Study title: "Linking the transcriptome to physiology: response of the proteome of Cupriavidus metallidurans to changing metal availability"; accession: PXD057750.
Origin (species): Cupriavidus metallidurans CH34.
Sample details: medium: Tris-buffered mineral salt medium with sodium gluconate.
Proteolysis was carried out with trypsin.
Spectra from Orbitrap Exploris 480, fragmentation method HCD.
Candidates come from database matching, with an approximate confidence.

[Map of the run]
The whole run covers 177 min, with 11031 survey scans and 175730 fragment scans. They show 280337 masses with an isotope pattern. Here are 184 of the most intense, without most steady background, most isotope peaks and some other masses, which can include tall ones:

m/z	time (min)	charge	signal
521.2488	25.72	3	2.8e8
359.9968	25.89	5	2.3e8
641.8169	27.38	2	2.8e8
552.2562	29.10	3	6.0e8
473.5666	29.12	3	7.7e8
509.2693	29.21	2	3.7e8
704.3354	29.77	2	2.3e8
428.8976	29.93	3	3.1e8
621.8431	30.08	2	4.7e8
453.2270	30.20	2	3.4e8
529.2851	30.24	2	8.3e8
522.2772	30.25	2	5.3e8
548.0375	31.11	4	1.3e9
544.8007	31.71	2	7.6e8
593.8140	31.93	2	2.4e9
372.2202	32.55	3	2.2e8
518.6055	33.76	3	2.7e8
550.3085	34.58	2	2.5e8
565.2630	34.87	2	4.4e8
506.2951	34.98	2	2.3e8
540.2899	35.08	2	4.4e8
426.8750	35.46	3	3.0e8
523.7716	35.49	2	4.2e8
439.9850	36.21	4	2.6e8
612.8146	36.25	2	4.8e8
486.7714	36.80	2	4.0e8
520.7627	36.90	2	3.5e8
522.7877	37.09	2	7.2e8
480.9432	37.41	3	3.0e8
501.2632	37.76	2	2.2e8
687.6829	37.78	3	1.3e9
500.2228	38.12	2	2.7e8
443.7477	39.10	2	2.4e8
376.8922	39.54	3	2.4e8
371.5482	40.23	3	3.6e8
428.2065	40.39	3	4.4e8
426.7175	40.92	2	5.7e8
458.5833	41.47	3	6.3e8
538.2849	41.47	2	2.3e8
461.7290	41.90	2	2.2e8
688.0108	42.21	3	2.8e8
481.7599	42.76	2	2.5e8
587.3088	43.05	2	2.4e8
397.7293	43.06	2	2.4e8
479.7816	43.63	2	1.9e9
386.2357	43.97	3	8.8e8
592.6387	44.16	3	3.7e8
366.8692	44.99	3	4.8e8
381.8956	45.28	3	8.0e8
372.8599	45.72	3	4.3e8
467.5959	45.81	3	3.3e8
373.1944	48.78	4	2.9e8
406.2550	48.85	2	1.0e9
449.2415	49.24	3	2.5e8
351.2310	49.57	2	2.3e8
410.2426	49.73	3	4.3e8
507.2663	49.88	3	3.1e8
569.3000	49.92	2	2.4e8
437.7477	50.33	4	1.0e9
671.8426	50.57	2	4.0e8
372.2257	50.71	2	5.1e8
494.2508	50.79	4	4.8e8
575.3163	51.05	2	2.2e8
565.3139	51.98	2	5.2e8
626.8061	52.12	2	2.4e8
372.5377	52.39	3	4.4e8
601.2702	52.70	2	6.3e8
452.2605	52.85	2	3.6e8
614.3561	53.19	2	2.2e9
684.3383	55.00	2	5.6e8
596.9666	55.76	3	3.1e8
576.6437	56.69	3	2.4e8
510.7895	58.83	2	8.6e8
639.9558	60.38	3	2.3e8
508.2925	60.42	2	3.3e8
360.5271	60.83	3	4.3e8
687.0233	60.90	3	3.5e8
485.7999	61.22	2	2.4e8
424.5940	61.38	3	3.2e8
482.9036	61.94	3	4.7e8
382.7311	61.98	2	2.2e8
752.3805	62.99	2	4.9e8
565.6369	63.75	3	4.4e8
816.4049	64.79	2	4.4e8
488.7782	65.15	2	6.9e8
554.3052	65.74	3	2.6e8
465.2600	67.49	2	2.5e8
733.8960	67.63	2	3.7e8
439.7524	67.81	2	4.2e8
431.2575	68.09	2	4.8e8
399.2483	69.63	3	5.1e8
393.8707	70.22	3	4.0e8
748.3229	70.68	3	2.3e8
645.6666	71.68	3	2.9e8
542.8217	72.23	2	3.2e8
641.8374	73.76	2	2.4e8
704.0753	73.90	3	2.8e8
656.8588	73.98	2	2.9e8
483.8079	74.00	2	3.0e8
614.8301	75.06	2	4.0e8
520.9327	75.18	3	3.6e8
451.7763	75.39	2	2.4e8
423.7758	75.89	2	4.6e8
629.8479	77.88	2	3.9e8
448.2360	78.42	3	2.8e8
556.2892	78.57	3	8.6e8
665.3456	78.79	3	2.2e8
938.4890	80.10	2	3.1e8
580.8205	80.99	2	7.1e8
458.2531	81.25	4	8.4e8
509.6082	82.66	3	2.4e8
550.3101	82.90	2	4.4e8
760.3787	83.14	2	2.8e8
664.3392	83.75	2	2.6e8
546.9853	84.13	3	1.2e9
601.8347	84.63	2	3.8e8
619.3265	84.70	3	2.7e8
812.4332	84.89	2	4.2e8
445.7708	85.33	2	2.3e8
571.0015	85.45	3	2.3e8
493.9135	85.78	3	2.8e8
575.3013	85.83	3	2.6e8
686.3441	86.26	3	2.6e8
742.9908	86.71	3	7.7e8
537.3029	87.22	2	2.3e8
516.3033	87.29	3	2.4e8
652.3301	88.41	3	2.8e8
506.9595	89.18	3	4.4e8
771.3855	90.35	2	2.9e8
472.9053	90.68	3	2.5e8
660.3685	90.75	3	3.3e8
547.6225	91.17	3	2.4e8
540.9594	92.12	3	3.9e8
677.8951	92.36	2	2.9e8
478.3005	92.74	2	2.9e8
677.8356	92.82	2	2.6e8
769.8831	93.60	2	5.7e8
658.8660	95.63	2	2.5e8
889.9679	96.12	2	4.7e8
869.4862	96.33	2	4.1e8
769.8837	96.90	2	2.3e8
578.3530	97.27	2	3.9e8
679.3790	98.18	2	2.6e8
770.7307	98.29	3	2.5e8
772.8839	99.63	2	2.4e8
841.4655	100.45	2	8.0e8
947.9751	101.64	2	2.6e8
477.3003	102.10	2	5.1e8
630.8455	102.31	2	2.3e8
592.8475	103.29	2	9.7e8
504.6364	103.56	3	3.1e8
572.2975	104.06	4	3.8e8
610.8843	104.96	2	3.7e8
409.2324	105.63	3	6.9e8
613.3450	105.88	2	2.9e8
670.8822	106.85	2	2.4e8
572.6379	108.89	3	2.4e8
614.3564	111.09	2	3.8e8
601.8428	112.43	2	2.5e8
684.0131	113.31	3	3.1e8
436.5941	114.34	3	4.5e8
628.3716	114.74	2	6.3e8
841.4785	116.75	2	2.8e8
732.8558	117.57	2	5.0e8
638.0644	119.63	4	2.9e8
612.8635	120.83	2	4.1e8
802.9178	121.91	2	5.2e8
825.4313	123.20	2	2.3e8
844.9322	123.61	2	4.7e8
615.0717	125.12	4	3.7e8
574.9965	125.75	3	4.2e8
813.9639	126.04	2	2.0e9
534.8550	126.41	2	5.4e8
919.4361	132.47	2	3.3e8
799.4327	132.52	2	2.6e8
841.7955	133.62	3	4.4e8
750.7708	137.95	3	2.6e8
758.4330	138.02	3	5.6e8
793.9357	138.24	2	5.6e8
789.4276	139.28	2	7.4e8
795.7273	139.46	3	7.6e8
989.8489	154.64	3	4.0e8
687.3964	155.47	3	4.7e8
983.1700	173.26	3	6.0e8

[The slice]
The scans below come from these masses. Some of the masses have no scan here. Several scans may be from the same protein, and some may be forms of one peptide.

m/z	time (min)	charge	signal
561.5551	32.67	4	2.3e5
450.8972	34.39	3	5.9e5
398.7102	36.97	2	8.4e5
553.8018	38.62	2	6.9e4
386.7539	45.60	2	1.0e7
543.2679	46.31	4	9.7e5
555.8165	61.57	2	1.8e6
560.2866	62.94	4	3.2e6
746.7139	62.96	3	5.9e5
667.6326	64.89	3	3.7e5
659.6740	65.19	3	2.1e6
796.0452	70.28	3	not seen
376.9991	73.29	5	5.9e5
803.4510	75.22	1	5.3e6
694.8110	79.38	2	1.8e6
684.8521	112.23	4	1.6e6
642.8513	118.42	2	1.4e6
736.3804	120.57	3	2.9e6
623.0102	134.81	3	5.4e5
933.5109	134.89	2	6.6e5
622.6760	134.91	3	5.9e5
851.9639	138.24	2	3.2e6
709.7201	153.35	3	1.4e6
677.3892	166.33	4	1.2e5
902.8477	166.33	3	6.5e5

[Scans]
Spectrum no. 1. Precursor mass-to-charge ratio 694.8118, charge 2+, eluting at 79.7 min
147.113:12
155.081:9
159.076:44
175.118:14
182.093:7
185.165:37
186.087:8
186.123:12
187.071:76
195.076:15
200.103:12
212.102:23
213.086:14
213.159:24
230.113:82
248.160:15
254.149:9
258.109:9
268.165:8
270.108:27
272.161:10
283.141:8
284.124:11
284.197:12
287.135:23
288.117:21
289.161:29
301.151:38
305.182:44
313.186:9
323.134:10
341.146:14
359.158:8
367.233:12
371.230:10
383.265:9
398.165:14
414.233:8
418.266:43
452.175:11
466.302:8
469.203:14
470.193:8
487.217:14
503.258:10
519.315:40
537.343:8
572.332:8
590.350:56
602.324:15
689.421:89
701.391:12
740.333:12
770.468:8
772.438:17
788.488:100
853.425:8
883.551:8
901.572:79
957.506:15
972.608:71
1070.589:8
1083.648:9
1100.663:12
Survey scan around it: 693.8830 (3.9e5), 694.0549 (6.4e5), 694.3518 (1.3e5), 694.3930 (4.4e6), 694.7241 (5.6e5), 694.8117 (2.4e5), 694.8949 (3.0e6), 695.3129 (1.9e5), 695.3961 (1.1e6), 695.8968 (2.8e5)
Marked peaks: y1 +R at 175.118, y5 at 740.333, y6 +L at 853.425, b3 +AAD at 258.109, y2-NH3 at 287.135, a3 at 230.113
Assignment: AADDYLYC(+57.02)LER
Posterior probability: 0.65
Also possible: anything else - 0.35
Looks chimeric with: GETQALVVATLGTK/2 at m/z 694.39, with y1 at 147.113, b2 at 187.071, y2 at 248.160, b3 at 288.117, y3 at 305.182, y4 at 418.266, b5 at 487.217, y5 at 519.315, y6 at 590.350, y7 at 689.421, y8 at 788.488, y9 at 901.572, y10 at 972.608, y11 at 1100.663

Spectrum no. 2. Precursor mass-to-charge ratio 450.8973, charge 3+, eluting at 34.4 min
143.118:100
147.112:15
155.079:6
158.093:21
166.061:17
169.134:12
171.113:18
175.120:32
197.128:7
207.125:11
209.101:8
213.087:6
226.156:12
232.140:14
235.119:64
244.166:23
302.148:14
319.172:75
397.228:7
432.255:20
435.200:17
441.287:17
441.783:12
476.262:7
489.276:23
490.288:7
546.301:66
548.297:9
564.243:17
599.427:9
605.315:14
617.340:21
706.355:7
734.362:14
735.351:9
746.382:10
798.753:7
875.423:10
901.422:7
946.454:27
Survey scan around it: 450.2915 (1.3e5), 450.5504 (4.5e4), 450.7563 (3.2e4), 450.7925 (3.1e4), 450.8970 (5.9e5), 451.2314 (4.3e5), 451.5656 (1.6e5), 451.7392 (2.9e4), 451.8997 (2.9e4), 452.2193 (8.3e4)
Marked peaks: y1 +R at 175.120, y2 +G at 232.140, y3 +S at 319.172, y4 +L at 432.255, y5 +G at 489.276, y6 +G at 546.301, y7 +A at 617.340, y8 +E at 746.382, y9 +E at 875.423, y10 +A at 946.454, b2 +GL at 171.113, b5 +PHA at 476.262, b6 +E at 605.315, y1-NH3 at 158.093, y3-NH3 at 302.148, b10-H2O at 901.422, a2 at 143.118, int PH-CO at 207.125, int PH at 235.119, int PHAE at 435.200, int PHAEE at 564.243
Assignment: GLPHAEEAGGLSGR
Posterior probability: 0.99
Also possible: n/a

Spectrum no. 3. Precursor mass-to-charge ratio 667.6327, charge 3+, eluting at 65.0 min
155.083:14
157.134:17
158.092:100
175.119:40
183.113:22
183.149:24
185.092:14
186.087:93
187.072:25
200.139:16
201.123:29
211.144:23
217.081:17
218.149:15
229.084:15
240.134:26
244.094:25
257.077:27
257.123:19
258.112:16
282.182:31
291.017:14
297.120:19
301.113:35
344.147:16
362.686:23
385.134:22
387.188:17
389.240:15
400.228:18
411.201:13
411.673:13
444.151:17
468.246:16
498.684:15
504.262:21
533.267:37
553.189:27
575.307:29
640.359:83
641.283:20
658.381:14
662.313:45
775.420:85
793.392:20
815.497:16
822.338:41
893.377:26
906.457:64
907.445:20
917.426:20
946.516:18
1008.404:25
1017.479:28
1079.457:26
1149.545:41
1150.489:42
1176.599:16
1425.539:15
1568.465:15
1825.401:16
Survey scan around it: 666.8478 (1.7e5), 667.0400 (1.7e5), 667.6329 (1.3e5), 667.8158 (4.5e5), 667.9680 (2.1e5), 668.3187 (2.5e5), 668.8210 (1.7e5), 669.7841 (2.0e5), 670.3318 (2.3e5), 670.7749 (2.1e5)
Marked peaks: y1 +R at 175.119, y5 at 533.267, y6 +E at 662.313, y7 +C(+57.02) at 822.338, y7^2 at 411.673, y8 +A at 893.377, y9 +D at 1008.404, y10 +A at 1079.457, y11 +A at 1150.489, b3 +LDD at 344.147, b6 +EPA at 641.283, y1-NH3 at 158.092, a2 at 201.123, int API at 282.182, int PIAAD at 468.246
Assignment: LDDEPAPIAADAC(+57.02)EATGER
Posterior probability: 0.99
Also possible: n/a
Looks chimeric with: NADQMSLADIEK/2 at m/z 667.82, with b2 at 186.087, b3 at 301.113, y3 at 389.240, y4 at 504.262, y5 at 575.307, y7 at 775.420, y8 at 906.457, y10 at 1149.545

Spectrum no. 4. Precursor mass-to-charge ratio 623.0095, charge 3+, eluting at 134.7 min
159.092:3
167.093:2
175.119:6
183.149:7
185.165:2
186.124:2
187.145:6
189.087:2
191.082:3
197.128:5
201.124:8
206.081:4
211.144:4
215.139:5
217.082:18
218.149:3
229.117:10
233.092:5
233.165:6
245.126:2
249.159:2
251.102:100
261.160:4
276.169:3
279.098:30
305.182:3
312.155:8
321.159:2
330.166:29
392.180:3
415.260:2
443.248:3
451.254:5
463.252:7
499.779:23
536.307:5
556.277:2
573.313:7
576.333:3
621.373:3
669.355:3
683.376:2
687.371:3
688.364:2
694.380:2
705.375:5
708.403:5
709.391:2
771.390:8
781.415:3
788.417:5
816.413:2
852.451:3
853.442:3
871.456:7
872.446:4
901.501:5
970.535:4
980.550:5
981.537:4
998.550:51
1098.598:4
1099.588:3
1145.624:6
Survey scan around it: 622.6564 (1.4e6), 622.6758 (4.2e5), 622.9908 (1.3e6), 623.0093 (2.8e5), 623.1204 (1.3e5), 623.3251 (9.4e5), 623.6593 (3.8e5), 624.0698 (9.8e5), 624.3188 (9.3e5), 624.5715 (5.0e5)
Marked peaks: y1 +R at 175.119, y5 at 621.373, y6 +S at 708.403, y7 +Y at 871.456, y8 +V at 970.535, y9 +Q at 1098.598, b2 +ID at 229.117, b6 at 556.277, b7 +L at 669.355, y2-NH3 at 321.159, y7-H2O at 853.442, a2 at 201.124
Assignment: IDAGAQLVQVYSGLIYR as its M+1 isotope
Posterior probability: 0.90
Also possible: n/a

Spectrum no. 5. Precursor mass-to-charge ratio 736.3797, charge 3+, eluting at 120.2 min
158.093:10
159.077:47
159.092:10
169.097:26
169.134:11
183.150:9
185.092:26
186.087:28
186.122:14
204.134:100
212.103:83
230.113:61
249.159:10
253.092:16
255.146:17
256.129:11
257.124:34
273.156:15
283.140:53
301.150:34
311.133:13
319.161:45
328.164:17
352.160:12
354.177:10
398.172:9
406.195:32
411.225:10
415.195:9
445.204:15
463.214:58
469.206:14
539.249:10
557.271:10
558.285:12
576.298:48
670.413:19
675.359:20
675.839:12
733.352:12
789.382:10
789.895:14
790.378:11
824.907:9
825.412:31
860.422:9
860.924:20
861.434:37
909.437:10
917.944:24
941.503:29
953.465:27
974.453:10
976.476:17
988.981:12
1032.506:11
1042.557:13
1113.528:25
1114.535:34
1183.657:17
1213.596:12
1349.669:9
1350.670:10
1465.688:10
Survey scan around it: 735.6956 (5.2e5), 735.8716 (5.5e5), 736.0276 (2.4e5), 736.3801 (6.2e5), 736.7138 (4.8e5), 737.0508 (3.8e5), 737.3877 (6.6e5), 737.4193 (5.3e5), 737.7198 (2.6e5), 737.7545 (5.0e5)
Marked peaks: y8 at 941.503, y9 +T at 1042.557, b3 +IYE at 406.195, y1-NH3 at 158.093, a2 at 249.159
Assignment: IYEVTTFDPVTPEQVEALR
Posterior probability: 0.60
Also possible: anything else - 0.40

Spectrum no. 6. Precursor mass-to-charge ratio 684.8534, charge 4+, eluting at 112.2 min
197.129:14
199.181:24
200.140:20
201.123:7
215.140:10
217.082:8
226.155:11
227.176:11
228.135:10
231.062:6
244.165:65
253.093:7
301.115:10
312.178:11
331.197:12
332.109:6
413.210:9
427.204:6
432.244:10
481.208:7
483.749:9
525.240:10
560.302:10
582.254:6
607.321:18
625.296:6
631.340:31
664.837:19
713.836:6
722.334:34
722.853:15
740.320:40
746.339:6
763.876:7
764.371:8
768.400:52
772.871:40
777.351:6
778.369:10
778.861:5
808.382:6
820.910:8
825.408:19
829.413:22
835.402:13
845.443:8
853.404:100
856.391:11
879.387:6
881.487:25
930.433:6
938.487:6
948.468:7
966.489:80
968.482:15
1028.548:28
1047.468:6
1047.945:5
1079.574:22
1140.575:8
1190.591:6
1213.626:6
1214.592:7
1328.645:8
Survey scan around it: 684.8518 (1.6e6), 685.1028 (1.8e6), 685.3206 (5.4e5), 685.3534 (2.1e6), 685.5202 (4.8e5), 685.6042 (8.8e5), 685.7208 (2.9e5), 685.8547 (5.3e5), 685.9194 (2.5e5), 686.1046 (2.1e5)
Marked peaks: y2 +PK at 244.165, y3 +S at 331.197, y4 +T at 432.244, y5 +Q at 560.302, y6 +A at 631.340, y7 +H at 768.400, y8 +I at 881.487, y9 +F at 1028.548, y11 +GQ at 1213.626, y11^2 at 607.321, y12 +D at 1328.645, y12^2 at 664.837, y14^2 +TD at 772.871, y15^2 +L at 829.413, b4 at 481.208, b5 +T at 582.254, b7 +TG at 740.320, b8 +L at 853.404, b8^2 at 427.204, b9 +L at 966.489, b9^2 at 483.749, b10 +L at 1079.574, y2-H2O at 226.155, y13-NH3^2 at 713.836, y14-H2O^2 at 763.876, y15-NH3^2 at 820.910, b8-H2O at 835.402, b9-H2O at 948.468, a2 at 201.123, a8 at 825.408, int LT-H2O at 197.129, int LL-CO at 199.181, int LT at 215.140, int DT at 217.082, int LL at 227.176, int DD at 231.062, int DH at 253.093, int DGQ at 301.115, int TDD at 332.109, y14-H2O^2 M+1 at 764.371
Assignment: LDHDTTGLLLLTDDGQFIHAQTSPK
Posterior probability: 0.99
Also possible: n/a

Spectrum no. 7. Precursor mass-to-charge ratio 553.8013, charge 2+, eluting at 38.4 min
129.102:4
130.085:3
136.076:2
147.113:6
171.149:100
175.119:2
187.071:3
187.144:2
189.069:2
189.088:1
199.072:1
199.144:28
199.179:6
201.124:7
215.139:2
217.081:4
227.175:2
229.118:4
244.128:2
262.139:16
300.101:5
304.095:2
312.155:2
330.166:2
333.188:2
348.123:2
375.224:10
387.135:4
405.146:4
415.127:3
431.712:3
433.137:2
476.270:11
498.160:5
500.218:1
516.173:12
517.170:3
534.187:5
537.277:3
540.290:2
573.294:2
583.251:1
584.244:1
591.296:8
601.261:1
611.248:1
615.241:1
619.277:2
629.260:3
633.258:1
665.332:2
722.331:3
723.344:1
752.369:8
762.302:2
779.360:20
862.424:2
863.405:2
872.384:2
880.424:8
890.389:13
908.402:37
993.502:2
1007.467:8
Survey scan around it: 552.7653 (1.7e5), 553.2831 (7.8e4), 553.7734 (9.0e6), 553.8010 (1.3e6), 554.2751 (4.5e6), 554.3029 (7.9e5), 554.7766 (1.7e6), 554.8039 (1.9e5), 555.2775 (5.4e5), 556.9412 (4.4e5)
Marked peaks: y1 +R at 175.119, y3 +GT at 333.188, y5 +GF at 537.277, y6 +Q at 665.332, y7 +S at 752.369, y8 +Q at 880.424, y9 +L at 993.502, b2 +IL at 227.175, y8-H2O at 862.424, y8-NH3 at 863.405, y8-H2O^2 at 431.712, a2 at 199.179
Assignment: ILQSQGFGTR
Posterior probability: 0.90
Also possible: n/a
Looks chimeric with: VVEGMDTIDK/2 at m/z 553.77, with y1 at 147.113, b2 at 199.144, y2 at 262.139, y3 at 375.224, y4 at 476.270, y5 at 591.296, y7 at 779.360, y8 at 908.402, y9 at 1007.467

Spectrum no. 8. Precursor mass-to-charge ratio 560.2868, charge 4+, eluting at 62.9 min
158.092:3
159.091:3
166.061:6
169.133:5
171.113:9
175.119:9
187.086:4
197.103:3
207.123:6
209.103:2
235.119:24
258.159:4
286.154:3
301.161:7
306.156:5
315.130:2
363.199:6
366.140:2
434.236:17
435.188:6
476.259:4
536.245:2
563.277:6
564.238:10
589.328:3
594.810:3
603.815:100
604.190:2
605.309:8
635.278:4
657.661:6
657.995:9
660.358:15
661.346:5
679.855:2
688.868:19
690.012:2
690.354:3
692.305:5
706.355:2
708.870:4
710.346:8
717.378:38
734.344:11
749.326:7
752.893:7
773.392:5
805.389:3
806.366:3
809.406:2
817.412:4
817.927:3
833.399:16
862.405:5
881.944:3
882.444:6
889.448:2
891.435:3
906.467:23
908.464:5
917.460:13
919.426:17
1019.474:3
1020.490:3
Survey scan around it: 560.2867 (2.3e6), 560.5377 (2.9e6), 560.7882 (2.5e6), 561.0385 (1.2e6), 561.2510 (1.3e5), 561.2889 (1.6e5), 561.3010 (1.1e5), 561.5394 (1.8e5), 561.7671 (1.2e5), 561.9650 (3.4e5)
Against scan 2, the neutral mass is about 887.45 Da heavier. Shared peaks include scan 2's b2, b5, b6 and y1.
Marked peaks: y1 +R at 175.119, y3 +ST at 363.199, y4 +A at 434.236, y5 +E at 563.277, y6 +F at 710.346, y7 +V at 809.406, y8 +P at 906.467, y11^2 +SGR at 603.815, y12^2 +L at 660.358, y13^2 +G at 688.868, y14^2 +G at 717.378, y15^2 +A at 752.893, y16^2 +E at 817.412, y17^2 +E at 881.944, y18^2 +A at 917.460, y19^3 +H at 657.661, y20^3 +P at 690.012, b2 +GL at 171.113, b5 +PHA at 476.259, b6 +E at 605.309, b7 +E at 734.344, b8 +A at 805.389, b9 +G at 862.405, b10 +G at 919.426, y1-NH3 at 158.092, y2-H2O at 258.159, y8-NH3 at 889.448, y11-H2O^2 at 594.810, y13-H2O^2 at 679.855, y14-NH3^2 at 708.870, b15-H2O^2 at 706.355, a10 at 891.435, int PH-CO at 207.123, int HA at 209.103, int PH at 235.119, int SGR at 301.161, int PHA at 306.156, int EAGG at 315.130, int FEAS at 435.188, int PHAEE at 564.238, int PHAEEA at 635.278, y19^3 M+1 at 657.995, y17^2 M+1 at 882.444
Assignment: GLPHAEEAGGLSGRPVFEASTR
Posterior probability: 0.99
Also possible: n/a

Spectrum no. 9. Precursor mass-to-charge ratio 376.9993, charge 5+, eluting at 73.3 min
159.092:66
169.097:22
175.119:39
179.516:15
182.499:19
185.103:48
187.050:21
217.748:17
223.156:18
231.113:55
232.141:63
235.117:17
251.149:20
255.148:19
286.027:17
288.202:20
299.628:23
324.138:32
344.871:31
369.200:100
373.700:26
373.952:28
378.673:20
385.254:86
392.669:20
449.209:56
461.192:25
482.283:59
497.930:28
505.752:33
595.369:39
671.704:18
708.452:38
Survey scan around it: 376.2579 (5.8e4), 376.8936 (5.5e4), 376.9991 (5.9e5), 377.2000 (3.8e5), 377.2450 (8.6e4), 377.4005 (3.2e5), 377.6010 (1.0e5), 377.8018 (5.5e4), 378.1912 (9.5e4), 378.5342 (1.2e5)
Marked peaks: y1 +R at 175.119, y2 +G at 232.141, y3 +H at 369.200, y3^2 at 185.103, y4 +L at 482.283, y5 +I at 595.369, y6 +L at 708.452, y12^3 at 497.930, int LH-CO at 223.156, int LH at 251.149, int HDAH at 461.192, imm W at 159.092
Assignment: EFLHDAHHWLILHGR
Posterior probability: 0.99
Also possible: n/a

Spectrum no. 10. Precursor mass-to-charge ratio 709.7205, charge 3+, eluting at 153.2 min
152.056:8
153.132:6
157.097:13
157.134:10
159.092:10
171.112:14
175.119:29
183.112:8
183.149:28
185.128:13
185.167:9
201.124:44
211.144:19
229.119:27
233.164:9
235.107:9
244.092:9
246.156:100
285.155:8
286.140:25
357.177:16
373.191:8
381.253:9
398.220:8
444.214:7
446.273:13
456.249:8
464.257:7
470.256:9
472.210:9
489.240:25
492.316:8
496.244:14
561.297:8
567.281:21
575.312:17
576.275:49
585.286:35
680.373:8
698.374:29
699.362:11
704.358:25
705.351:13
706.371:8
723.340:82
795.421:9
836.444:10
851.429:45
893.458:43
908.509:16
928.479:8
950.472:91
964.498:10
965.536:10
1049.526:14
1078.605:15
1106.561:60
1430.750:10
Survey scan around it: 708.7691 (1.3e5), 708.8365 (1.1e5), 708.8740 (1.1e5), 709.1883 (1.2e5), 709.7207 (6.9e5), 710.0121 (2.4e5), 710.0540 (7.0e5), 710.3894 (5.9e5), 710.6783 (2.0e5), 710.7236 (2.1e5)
Marked peaks: y1 +R at 175.119, y2 +A at 246.156, y5 +GAD at 489.240, y6 +S at 576.275, y7 +F at 723.340, y9 +GI at 893.458, y10 +G at 950.472, y11 +V at 1049.526, y12 +G at 1106.561, b2 +EV at 229.119, b6 at 585.286, b7 +L at 698.374, b8 +P at 795.421, b9 +I at 908.509, b11 +IG at 1078.605, y5-NH3 at 472.210, b5-H2O at 496.244, b6-H2O at 567.281, b7-H2O at 680.373, a2 at 201.124, int GV at 157.097, int AL-CO at 157.134, int IG at 171.112, int LP-CO at 183.149, int AL at 185.128, int LP at 211.144, int FS at 235.107, int GDA at 244.092, int IGD at 286.140, int IGDA at 357.177
Assignment: EVIGDALPIIGVGGIFSGADAR
Posterior probability: 0.99
Also possible: n/a
Looks chimeric with: SDLQTNESFAALFEESIAR/3 at m/z 710.01, with y4 at 446.273, y5 at 575.312, y6 at 704.358, y7 at 851.429

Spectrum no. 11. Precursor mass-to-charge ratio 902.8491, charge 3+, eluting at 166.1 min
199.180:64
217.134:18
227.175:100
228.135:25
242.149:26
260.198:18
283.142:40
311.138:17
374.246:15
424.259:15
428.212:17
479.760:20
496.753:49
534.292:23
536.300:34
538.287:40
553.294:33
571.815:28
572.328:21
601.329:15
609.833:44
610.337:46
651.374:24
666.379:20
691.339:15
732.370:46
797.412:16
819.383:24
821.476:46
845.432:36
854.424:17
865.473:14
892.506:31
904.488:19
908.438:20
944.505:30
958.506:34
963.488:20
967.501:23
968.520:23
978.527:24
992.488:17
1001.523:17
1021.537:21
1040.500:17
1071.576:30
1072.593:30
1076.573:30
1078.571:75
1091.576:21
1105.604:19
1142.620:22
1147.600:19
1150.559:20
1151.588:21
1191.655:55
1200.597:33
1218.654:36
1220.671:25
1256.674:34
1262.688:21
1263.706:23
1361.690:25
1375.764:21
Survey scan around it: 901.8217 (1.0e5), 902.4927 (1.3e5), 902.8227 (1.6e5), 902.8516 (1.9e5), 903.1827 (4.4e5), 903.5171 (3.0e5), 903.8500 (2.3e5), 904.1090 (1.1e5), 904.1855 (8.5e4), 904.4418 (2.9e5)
Marked peaks: y2 +IK at 260.198, y4 +DY at 538.287, y5 +I at 651.374, y7 +GL at 821.476, y8 +A at 892.506, y9 +E at 1021.537, y10 +G at 1078.571, y11 +L at 1191.655, y12 +A at 1262.688, y13 +L at 1375.764, b2 +LL at 227.175, b3 +F at 374.246, b11 at 1218.654, b11^2 at 609.833, b12^2 +I at 666.379, b22^2 at 1142.620, b10-H2O at 1072.593, b11-NH3^2 at 601.329, a2 at 199.180, int ALG at 242.149, b11^2 M+1 at 610.337
Assignment: LLFPVAHSPQQILALGEAGLIDYIK
Posterior probability: 0.99
Also possible: n/a

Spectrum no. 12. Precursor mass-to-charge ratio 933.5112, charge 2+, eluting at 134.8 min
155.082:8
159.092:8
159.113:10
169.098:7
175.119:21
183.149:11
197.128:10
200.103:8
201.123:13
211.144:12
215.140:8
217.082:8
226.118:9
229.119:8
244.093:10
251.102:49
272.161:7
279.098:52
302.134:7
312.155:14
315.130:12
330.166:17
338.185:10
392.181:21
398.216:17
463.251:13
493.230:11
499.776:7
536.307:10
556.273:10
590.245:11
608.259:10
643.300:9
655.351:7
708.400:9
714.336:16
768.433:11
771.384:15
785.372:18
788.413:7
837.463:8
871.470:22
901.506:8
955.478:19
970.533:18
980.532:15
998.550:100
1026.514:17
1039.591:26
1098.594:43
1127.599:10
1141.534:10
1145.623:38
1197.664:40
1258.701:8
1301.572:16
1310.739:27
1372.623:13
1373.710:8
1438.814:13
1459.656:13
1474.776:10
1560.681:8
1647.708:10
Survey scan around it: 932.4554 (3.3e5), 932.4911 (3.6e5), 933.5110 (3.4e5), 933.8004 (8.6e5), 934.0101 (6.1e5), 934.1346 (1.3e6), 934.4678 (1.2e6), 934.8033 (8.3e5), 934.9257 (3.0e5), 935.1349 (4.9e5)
Marked peaks: y1 +R at 175.119, y2 +Y at 338.185, y6 at 708.400, y7 +Y at 871.470, y8 +V at 970.533, y9 +Q at 1098.594, y10 +V at 1197.664, y11 +L at 1310.739, y12 +Q at 1438.814, b2 +ID at 229.119, b6 at 556.273, b8 +LV at 768.433, a2 at 201.123, a3 at 272.161, int AGA at 200.103, int DAG at 244.093, int DAGA at 315.130
Assignment: IDAGAQLVQVYSGLIYR
Posterior probability: 0.99
Also possible: n/a
Looks chimeric with: FLHLSGISLAISTSAC(+57.02)DAGLAAMEHAR/3 at m/z 933.80, with b3 at 398.216, y5 at 643.300, y6 at 714.336, y7 at 785.372, y9 at 955.478, y10 at 1026.514, b10 at 1039.591, y12 at 1301.572, y15 at 1560.681

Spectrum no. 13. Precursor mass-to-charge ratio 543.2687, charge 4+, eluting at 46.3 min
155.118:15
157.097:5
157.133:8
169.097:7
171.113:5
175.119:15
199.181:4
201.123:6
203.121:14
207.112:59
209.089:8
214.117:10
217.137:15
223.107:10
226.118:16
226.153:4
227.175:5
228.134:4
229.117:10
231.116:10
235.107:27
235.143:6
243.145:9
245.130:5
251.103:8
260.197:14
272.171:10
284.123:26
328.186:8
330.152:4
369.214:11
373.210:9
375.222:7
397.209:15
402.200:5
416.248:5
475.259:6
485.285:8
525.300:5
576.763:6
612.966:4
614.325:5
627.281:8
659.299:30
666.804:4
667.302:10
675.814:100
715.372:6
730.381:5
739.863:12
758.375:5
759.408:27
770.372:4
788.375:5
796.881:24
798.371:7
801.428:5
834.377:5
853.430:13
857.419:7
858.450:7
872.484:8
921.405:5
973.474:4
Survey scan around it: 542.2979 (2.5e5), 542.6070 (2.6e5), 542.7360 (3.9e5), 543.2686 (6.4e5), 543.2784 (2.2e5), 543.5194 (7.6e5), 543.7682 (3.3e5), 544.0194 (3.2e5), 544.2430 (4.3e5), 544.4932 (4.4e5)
Marked peaks: y1 +R at 175.119, y2 +P at 272.171, y6^2 at 402.200, y9^2 +GYE at 576.763, y10^2 +T at 627.281, y11^2 +P at 675.814, y12^2 +K at 739.863, y13^2 +N at 796.881, y14^2 +L at 853.430, y15^3 +M at 612.966, b2 +AY at 235.107, y11-H2O^2 at 666.804, y11-NH3^2 at 667.302, y13-NH3^2 at 788.375, a2 at 207.112, int VM-CO at 203.121, int ML-CO at 217.137, int KP at 226.153, int LN at 228.134, int VM at 231.116, int NK at 243.145, int ML at 245.130
Assignment: AYVMLNKPTGYEC(+57.02)SQRPR
Posterior probability: 0.99
Also possible: n/a

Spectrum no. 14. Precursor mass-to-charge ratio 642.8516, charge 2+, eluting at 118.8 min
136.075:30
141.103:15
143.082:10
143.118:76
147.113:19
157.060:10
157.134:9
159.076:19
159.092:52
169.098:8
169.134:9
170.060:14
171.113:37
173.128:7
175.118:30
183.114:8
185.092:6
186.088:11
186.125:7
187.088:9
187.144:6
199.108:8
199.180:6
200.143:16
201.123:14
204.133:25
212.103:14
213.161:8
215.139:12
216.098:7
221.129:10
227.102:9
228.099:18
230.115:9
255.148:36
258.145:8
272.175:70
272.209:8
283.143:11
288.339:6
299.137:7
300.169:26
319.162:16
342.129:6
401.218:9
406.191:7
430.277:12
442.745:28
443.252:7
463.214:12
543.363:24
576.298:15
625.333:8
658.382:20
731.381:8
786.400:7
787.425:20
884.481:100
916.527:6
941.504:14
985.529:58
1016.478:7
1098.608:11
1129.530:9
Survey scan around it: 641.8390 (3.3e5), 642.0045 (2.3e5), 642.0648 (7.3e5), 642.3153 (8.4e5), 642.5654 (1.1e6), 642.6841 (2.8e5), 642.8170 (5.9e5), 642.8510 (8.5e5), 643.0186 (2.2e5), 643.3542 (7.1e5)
Marked peaks: y1 +R at 175.118, y4 +AAL at 430.277, y5 +L at 543.363, y6 +D at 658.382, y7 +E at 787.425, y8 +P at 884.481, y8^2 at 442.745, y9 +T at 985.529, y10 +L at 1098.608, b2 +WL at 300.169, b3 +T at 401.218, a2 at 272.175, int AA at 143.082, int TP-CO at 171.113, int LT-CO at 187.144, int TP at 199.108, int LT at 215.139, int PE at 227.102, int PED at 342.129, imm W at 159.092
Assignment: WLTPEDLAALR
Posterior probability: 0.99
Also possible: n/a

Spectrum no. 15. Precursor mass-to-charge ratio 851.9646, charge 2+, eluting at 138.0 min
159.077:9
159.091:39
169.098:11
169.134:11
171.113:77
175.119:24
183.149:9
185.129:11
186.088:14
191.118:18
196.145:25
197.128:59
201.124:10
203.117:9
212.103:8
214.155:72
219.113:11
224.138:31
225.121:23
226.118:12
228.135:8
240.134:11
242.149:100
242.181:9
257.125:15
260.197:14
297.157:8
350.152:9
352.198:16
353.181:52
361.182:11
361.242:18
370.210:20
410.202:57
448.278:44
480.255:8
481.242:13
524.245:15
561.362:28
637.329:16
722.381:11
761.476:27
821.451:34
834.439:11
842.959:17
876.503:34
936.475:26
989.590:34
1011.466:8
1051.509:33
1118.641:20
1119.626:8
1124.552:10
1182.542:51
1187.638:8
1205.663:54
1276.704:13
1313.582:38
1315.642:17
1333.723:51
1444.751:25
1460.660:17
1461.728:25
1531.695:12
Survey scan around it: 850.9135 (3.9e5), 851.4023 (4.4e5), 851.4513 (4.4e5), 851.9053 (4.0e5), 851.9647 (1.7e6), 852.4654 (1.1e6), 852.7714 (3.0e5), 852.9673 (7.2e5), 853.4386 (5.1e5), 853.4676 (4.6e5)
Marked peaks: y2 +LK at 260.197, y3 +T at 361.242, y4 +S at 448.278, y5 +L at 561.362, y7 +SL at 761.476, y8 +D at 876.503, y9 +L at 989.590, y10 +E at 1118.641, y11 +S at 1205.663, y12 +A at 1276.704, y13 +G at 1333.723, b2 +QL at 242.149, b3 +Q at 370.210, y11-H2O at 1187.638, y14-NH3 at 1444.751, y14-H2O^2 at 722.381, b2-H2O at 224.138, b2-NH3 at 225.121, b3-H2O at 352.198, b3-NH3 at 353.181, b4-NH3 at 410.202, b5-H2O at 480.255, b5-NH3 at 481.242, b10-H2O at 1011.466, b11-H2O at 1124.552, a2 at 214.155, p-H2O^2 at 842.959, int AS at 159.077, int QG at 186.088, int SL at 201.124, int QGA at 257.125
Assignment: QLQGASELDSLLSTLK
Posterior probability: 0.99
Also possible: n/a

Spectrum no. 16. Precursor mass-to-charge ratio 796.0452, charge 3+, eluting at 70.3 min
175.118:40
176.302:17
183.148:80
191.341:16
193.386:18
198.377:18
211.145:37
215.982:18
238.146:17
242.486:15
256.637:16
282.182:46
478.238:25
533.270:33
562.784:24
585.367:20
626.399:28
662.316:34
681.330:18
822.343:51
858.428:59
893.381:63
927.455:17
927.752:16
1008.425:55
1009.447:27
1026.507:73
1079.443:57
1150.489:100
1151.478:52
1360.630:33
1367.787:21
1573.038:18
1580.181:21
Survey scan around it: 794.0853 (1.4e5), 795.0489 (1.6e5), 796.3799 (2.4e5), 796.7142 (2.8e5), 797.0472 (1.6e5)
Compared with scan 3, the neutral mass is about 385.24 Da heavier. Recurring here: that scan's y1, y5, y6, y7, y8, y9, y10 and y11. Shifted by that mass: that scan's b6 to 1026.507 (b10 here).
Marked peaks: y1 +R at 175.118, y5 at 533.270, y6 +E at 662.316, y7 +C(+57.02) at 822.343, y8 +A at 893.381, y9 +D at 1008.425, y10 +A at 1079.443, y11 +A at 1150.489, y13 +PI at 1360.630, b8 at 858.428, b9^2 +P at 478.238, b10 +A at 1026.507, int PI-CO at 183.148, int PI at 211.145, int API at 282.182
Assignment: TGVKLDDEPAPIAADAC(+57.02)EATGER
Posterior probability: 0.99
Also possible: n/a

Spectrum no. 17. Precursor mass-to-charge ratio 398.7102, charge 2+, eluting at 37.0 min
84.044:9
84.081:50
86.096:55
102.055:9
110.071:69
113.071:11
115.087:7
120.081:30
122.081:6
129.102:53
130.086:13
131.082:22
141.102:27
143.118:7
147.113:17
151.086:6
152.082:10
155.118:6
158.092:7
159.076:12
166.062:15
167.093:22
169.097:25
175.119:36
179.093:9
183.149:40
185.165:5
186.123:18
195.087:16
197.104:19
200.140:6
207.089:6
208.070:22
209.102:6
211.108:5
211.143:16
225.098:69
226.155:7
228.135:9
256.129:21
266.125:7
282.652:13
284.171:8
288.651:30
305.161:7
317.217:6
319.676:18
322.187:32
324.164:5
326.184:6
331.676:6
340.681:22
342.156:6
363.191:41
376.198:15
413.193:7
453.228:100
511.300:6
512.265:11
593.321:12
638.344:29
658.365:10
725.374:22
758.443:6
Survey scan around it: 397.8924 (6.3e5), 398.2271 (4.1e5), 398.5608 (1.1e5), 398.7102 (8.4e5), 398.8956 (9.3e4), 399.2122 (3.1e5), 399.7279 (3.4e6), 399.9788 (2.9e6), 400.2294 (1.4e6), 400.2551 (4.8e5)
Marked peaks: -
Assignment: no reliable match

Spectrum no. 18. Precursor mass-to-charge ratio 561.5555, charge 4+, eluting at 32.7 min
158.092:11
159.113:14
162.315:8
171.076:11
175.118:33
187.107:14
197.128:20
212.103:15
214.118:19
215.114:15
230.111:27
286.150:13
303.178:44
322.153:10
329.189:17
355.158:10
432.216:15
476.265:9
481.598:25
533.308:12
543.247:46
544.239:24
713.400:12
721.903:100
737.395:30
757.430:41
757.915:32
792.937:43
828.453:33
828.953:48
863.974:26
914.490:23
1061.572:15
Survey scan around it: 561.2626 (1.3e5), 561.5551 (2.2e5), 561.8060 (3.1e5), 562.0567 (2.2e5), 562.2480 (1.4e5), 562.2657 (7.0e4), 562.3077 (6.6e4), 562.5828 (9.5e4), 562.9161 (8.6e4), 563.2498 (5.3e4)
Marked peaks: y1 +R at 175.118, y5^3 at 214.118, y6 +P at 737.395, y9 +PVQ at 1061.572, y12^2 +PQR at 721.903, y12^3 at 481.598, y13^2 +A at 757.430, y14^2 +A at 792.937, y15^2 +A at 828.453, y16^2 +A at 863.974, b2 +VS at 187.107, b18^2 at 914.490, y1-NH3 at 158.092, y12-NH3^2 at 713.400, a2 at 159.113, int PV at 197.128, int TQ-H2O at 212.103, int TQ at 230.111, y15^2 M+1 at 828.953
Assignment: VSTQTAAAAPQRPVQPSHQLR
Posterior probability: 0.99
Also possible: n/a

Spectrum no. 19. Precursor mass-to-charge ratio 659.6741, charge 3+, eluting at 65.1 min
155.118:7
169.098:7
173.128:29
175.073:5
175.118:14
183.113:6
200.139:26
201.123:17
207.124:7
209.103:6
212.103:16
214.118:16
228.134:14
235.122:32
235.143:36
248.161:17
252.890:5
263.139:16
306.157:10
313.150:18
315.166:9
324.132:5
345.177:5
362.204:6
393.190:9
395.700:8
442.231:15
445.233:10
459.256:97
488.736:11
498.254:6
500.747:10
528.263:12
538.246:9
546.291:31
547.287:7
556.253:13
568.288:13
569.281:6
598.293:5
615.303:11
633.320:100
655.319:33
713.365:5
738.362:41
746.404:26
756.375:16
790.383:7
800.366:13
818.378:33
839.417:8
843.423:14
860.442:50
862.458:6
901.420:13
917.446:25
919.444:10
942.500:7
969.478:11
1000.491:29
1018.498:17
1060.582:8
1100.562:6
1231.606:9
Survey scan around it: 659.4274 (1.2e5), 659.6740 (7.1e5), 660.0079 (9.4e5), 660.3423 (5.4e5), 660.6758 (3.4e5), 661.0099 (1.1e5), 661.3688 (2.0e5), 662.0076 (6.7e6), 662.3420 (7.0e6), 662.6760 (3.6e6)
Marked peaks: y2 +TK at 248.161, y3 +N at 362.204, y4 +P at 459.256, y5 +S at 546.291, y6 +S at 633.320, y7 +I at 746.404, y8 +N at 860.442, b2 +VY at 263.139, b5 +PHA at 568.288, b6 +S at 655.319, b7 +Y at 818.378, b8 +V at 917.446, b9 +T at 1018.498, b11 +VN at 1231.606, y3-NH3 at 345.177, y4-NH3 at 442.231, y6-H2O at 615.303, y8-NH3 at 843.423, b7-H2O at 800.366, b9-H2O at 1000.491, b9-H2O^2 at 500.747, a2 at 235.143, a7 at 790.383, int VT-CO at 173.128, int SS at 175.073, int VT-H2O at 183.113, int NI-CO at 200.139, int VT at 201.123, int HA at 209.103, int PN at 212.103, int VN at 214.118, int NI at 228.134, int PHA at 306.157, int PNT at 313.150, int TVN at 315.166, int PHAS at 393.190, int PHASY at 556.253
Assignment: VYPHASYVTVNISSPNTK
Posterior probability: 0.99
Also possible: n/a

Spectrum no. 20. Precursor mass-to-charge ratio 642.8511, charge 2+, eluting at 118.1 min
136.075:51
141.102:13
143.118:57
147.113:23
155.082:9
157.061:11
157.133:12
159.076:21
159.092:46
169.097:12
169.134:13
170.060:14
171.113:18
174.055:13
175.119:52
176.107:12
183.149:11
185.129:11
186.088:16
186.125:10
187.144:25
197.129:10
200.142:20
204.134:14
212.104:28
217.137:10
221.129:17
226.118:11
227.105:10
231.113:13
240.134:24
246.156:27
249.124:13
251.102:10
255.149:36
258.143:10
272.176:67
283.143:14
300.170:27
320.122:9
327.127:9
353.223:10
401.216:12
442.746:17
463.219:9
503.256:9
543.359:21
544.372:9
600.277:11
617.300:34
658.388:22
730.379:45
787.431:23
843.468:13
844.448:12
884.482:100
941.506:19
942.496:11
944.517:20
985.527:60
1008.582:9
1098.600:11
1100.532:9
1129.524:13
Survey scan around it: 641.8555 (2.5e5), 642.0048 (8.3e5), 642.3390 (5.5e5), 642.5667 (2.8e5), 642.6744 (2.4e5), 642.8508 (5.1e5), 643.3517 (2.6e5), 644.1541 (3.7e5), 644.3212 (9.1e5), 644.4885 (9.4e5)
The same precursor as scan 14. Recurring here: that scan's b3, y1, y5, y6, y7, y8, y8^2 and y9.
Marked peaks: y1 +R at 175.119, y5 at 543.359, y6 +D at 658.388, y7 +E at 787.431, y8 +P at 884.482, y8^2 at 442.746, y9 +T at 985.527, b2 +WL at 300.170, b3 +T at 401.216, a2 at 272.176, imm W at 159.092
Assignment: WLTPEDLAALR
Posterior probability: 0.99
Also possible: n/a

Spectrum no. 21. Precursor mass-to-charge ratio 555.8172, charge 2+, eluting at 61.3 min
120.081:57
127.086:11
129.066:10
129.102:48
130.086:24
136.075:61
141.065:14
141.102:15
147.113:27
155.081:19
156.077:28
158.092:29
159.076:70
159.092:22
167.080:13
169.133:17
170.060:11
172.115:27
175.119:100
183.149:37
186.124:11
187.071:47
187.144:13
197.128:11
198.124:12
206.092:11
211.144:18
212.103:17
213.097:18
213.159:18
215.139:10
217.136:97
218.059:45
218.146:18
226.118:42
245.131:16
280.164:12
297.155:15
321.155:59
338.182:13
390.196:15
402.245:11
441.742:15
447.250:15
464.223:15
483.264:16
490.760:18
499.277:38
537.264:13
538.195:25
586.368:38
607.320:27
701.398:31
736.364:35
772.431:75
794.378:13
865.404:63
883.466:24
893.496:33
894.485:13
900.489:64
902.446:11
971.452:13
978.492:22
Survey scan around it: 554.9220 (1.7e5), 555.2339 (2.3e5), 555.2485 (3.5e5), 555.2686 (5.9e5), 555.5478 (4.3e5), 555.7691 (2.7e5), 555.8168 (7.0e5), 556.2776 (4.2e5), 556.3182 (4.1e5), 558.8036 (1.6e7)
Marked peaks: y1 +R at 175.119, y3 +IN at 402.245, y5 +AL at 586.368, y6 +D at 701.398, y7 +A at 772.431, y8 +Q at 900.489, y9^2 +P at 499.277, b2 +LP at 211.144, y1-NH3 at 158.092, y8-NH3 at 883.466, y8-H2O^2 at 441.742, y9-NH3^2 at 490.760, a2 at 183.149, int PQA at 297.155
Assignment: LPQADALINR
Posterior probability: 0.99
Also possible: n/a
Looks chimeric with: MLEEGEVFR/2 at m/z 555.27, with b2 at 245.131, y5 at 607.320, y6 at 736.364, y7 at 865.404, y8 at 978.492

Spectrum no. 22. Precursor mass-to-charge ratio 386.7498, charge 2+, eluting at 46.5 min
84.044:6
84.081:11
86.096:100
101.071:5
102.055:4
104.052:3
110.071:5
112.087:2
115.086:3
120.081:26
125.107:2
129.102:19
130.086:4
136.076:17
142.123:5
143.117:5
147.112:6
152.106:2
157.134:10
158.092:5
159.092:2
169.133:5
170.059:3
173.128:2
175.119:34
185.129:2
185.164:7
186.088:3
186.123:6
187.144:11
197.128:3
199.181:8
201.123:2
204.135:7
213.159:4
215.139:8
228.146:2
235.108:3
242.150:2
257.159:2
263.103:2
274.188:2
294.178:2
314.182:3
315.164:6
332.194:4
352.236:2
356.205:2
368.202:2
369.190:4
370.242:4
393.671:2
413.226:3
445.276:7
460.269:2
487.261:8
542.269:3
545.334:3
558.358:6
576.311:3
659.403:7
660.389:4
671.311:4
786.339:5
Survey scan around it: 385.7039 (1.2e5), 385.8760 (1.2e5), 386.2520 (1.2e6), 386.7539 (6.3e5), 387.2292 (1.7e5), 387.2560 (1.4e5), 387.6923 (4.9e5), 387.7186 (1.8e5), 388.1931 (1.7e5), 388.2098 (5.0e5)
Marked peaks: y1 +K at 147.112, y2 +G at 204.135, y3 +Q at 332.194, y4 +L at 445.276, y5 +L at 558.358, y6 +T at 659.403, b2 +LT at 215.139, y1-H2O at 129.102, y1-NH3 at 130.086, y2-H2O at 186.123, y3-H2O at 314.182, y3-NH3 at 315.164, b2-H2O at 197.128, a2 at 187.144, imm Q-NH3 at 84.044, imm K-NH3 at 84.081, imm L/I at 86.096, imm Q at 101.071
Assignment: LTLLQGK
Posterior probability: 0.99
Also possible: n/a

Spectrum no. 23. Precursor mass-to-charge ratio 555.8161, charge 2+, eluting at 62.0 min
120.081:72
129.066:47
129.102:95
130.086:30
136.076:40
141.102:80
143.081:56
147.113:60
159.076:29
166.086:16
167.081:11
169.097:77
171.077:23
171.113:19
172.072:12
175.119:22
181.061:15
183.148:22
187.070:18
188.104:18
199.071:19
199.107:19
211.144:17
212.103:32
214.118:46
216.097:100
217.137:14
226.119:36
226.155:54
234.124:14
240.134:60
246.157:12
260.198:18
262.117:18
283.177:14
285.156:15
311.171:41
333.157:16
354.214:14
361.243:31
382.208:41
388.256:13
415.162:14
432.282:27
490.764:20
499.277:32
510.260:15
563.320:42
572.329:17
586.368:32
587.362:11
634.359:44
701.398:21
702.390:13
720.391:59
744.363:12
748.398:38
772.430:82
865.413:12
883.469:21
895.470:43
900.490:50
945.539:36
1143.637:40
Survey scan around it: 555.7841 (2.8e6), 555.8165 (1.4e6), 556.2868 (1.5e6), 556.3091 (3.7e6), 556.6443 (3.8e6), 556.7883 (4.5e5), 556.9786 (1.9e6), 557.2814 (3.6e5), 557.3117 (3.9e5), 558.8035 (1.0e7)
Same precursor as scan 21. Recurring here: that scan's b2, y1, y5, y6, y7, y8 and y9^2.
Marked peaks: y1 +R at 175.119, y5 at 586.368, y6 +D at 701.398, y7 +A at 772.430, y8 +Q at 900.490, y9^2 +P at 499.277, b2 +LP at 211.144, y8-NH3 at 883.469, y9-NH3^2 at 490.764, a2 at 183.148
Assignment: LPQADALINR
Posterior probability: 0.99
Also possible: n/a
Looks chimeric with: TNFNAMATLK/2 at m/z 555.78, with y1 at 147.113, b2 at 216.097, y2 at 260.198, y3 at 361.243, y4 at 432.282, y5 at 563.320, y6 at 634.359, y7 at 748.398, y8 at 895.470

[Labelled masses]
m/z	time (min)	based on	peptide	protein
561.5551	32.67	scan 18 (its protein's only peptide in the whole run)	VSTQTAAAAPQRPVQPSHQLR	Methyl-accepting chemotaxis protein, sensory transducer (Q1LCL7) (rests on one peptide)
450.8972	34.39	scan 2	GLPHAEEAGGLSGR	pyrD
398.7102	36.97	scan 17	no label	-
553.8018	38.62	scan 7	ILQSQGFGTR	rsuA
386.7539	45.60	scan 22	LTLLQGK	rsuA
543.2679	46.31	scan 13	AYVMLNKPTGYEC(+57.02)SQRPR	rsuA
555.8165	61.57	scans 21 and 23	LPQADALINR	pyrD
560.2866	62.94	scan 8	GLPHAEEAGGLSGRPVFEASTR	pyrD
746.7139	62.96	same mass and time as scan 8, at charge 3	GLPHAEEAGGLSGRPVFEASTR	pyrD
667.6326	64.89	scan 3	LDDEPAPIAADAC(+57.02)EATGER	rsuA
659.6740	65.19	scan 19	VYPHASYVTVNISSPNTK	pyrD
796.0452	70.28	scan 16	TGVKLDDEPAPIAADAC(+57.02)EATGER	rsuA
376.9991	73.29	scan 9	EFLHDAHHWLILHGR	nth
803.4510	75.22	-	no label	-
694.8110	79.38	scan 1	AADDYLYC(+57.02)LER (uncertain)	pyrD, if the peptide is right
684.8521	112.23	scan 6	LDHDTTGLLLLTDDGQFIHAQTSPK	rsuA
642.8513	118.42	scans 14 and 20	WLTPEDLAALR	rsuA
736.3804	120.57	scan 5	IYEVTTFDPVTPEQVEALR (uncertain)	rsuA, if the peptide is right
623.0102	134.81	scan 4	IDAGAQLVQVYSGLIYR as its M+1 isotope	pyrD
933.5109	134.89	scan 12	IDAGAQLVQVYSGLIYR	pyrD
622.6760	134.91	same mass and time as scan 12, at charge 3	IDAGAQLVQVYSGLIYR	pyrD
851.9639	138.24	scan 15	QLQGASELDSLLSTLK	pyrD
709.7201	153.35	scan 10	EVIGDALPIIGVGGIFSGADAR	pyrD
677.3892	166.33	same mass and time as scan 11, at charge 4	LLFPVAHSPQQILALGEAGLIDYIK	nth
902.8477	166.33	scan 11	LLFPVAHSPQQILALGEAGLIDYIK	nth

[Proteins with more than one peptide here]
- Scans 2, 4, 8, 10, 12, 15, 19, 21 and 23: 7 peptides of Dihydroorotate dehydrogenase (quinone) (pyrD, Q1LP27). These scans cover residues 106-115, 168-185, 189-204, 262-283, 290-311 and 314-330 of its 344 residues. Scan 1 may belong here too.
- Scans 3, 6, 7, 13, 14, 16, 20 and 22: 7 peptides of Pseudouridine synthase (rsuA, Q1LJQ9). These scans cover residues 8-17, 63-80, 104-128, 153-175, 179-185 and 224-234 of its 238 residues. Scan 5 may belong here too.
- Scans 9 and 11: 2 peptides of Endonuclease III (nth, Q1LPM6). These scans cover residues 53-77 and 170-184 of its 214 residues.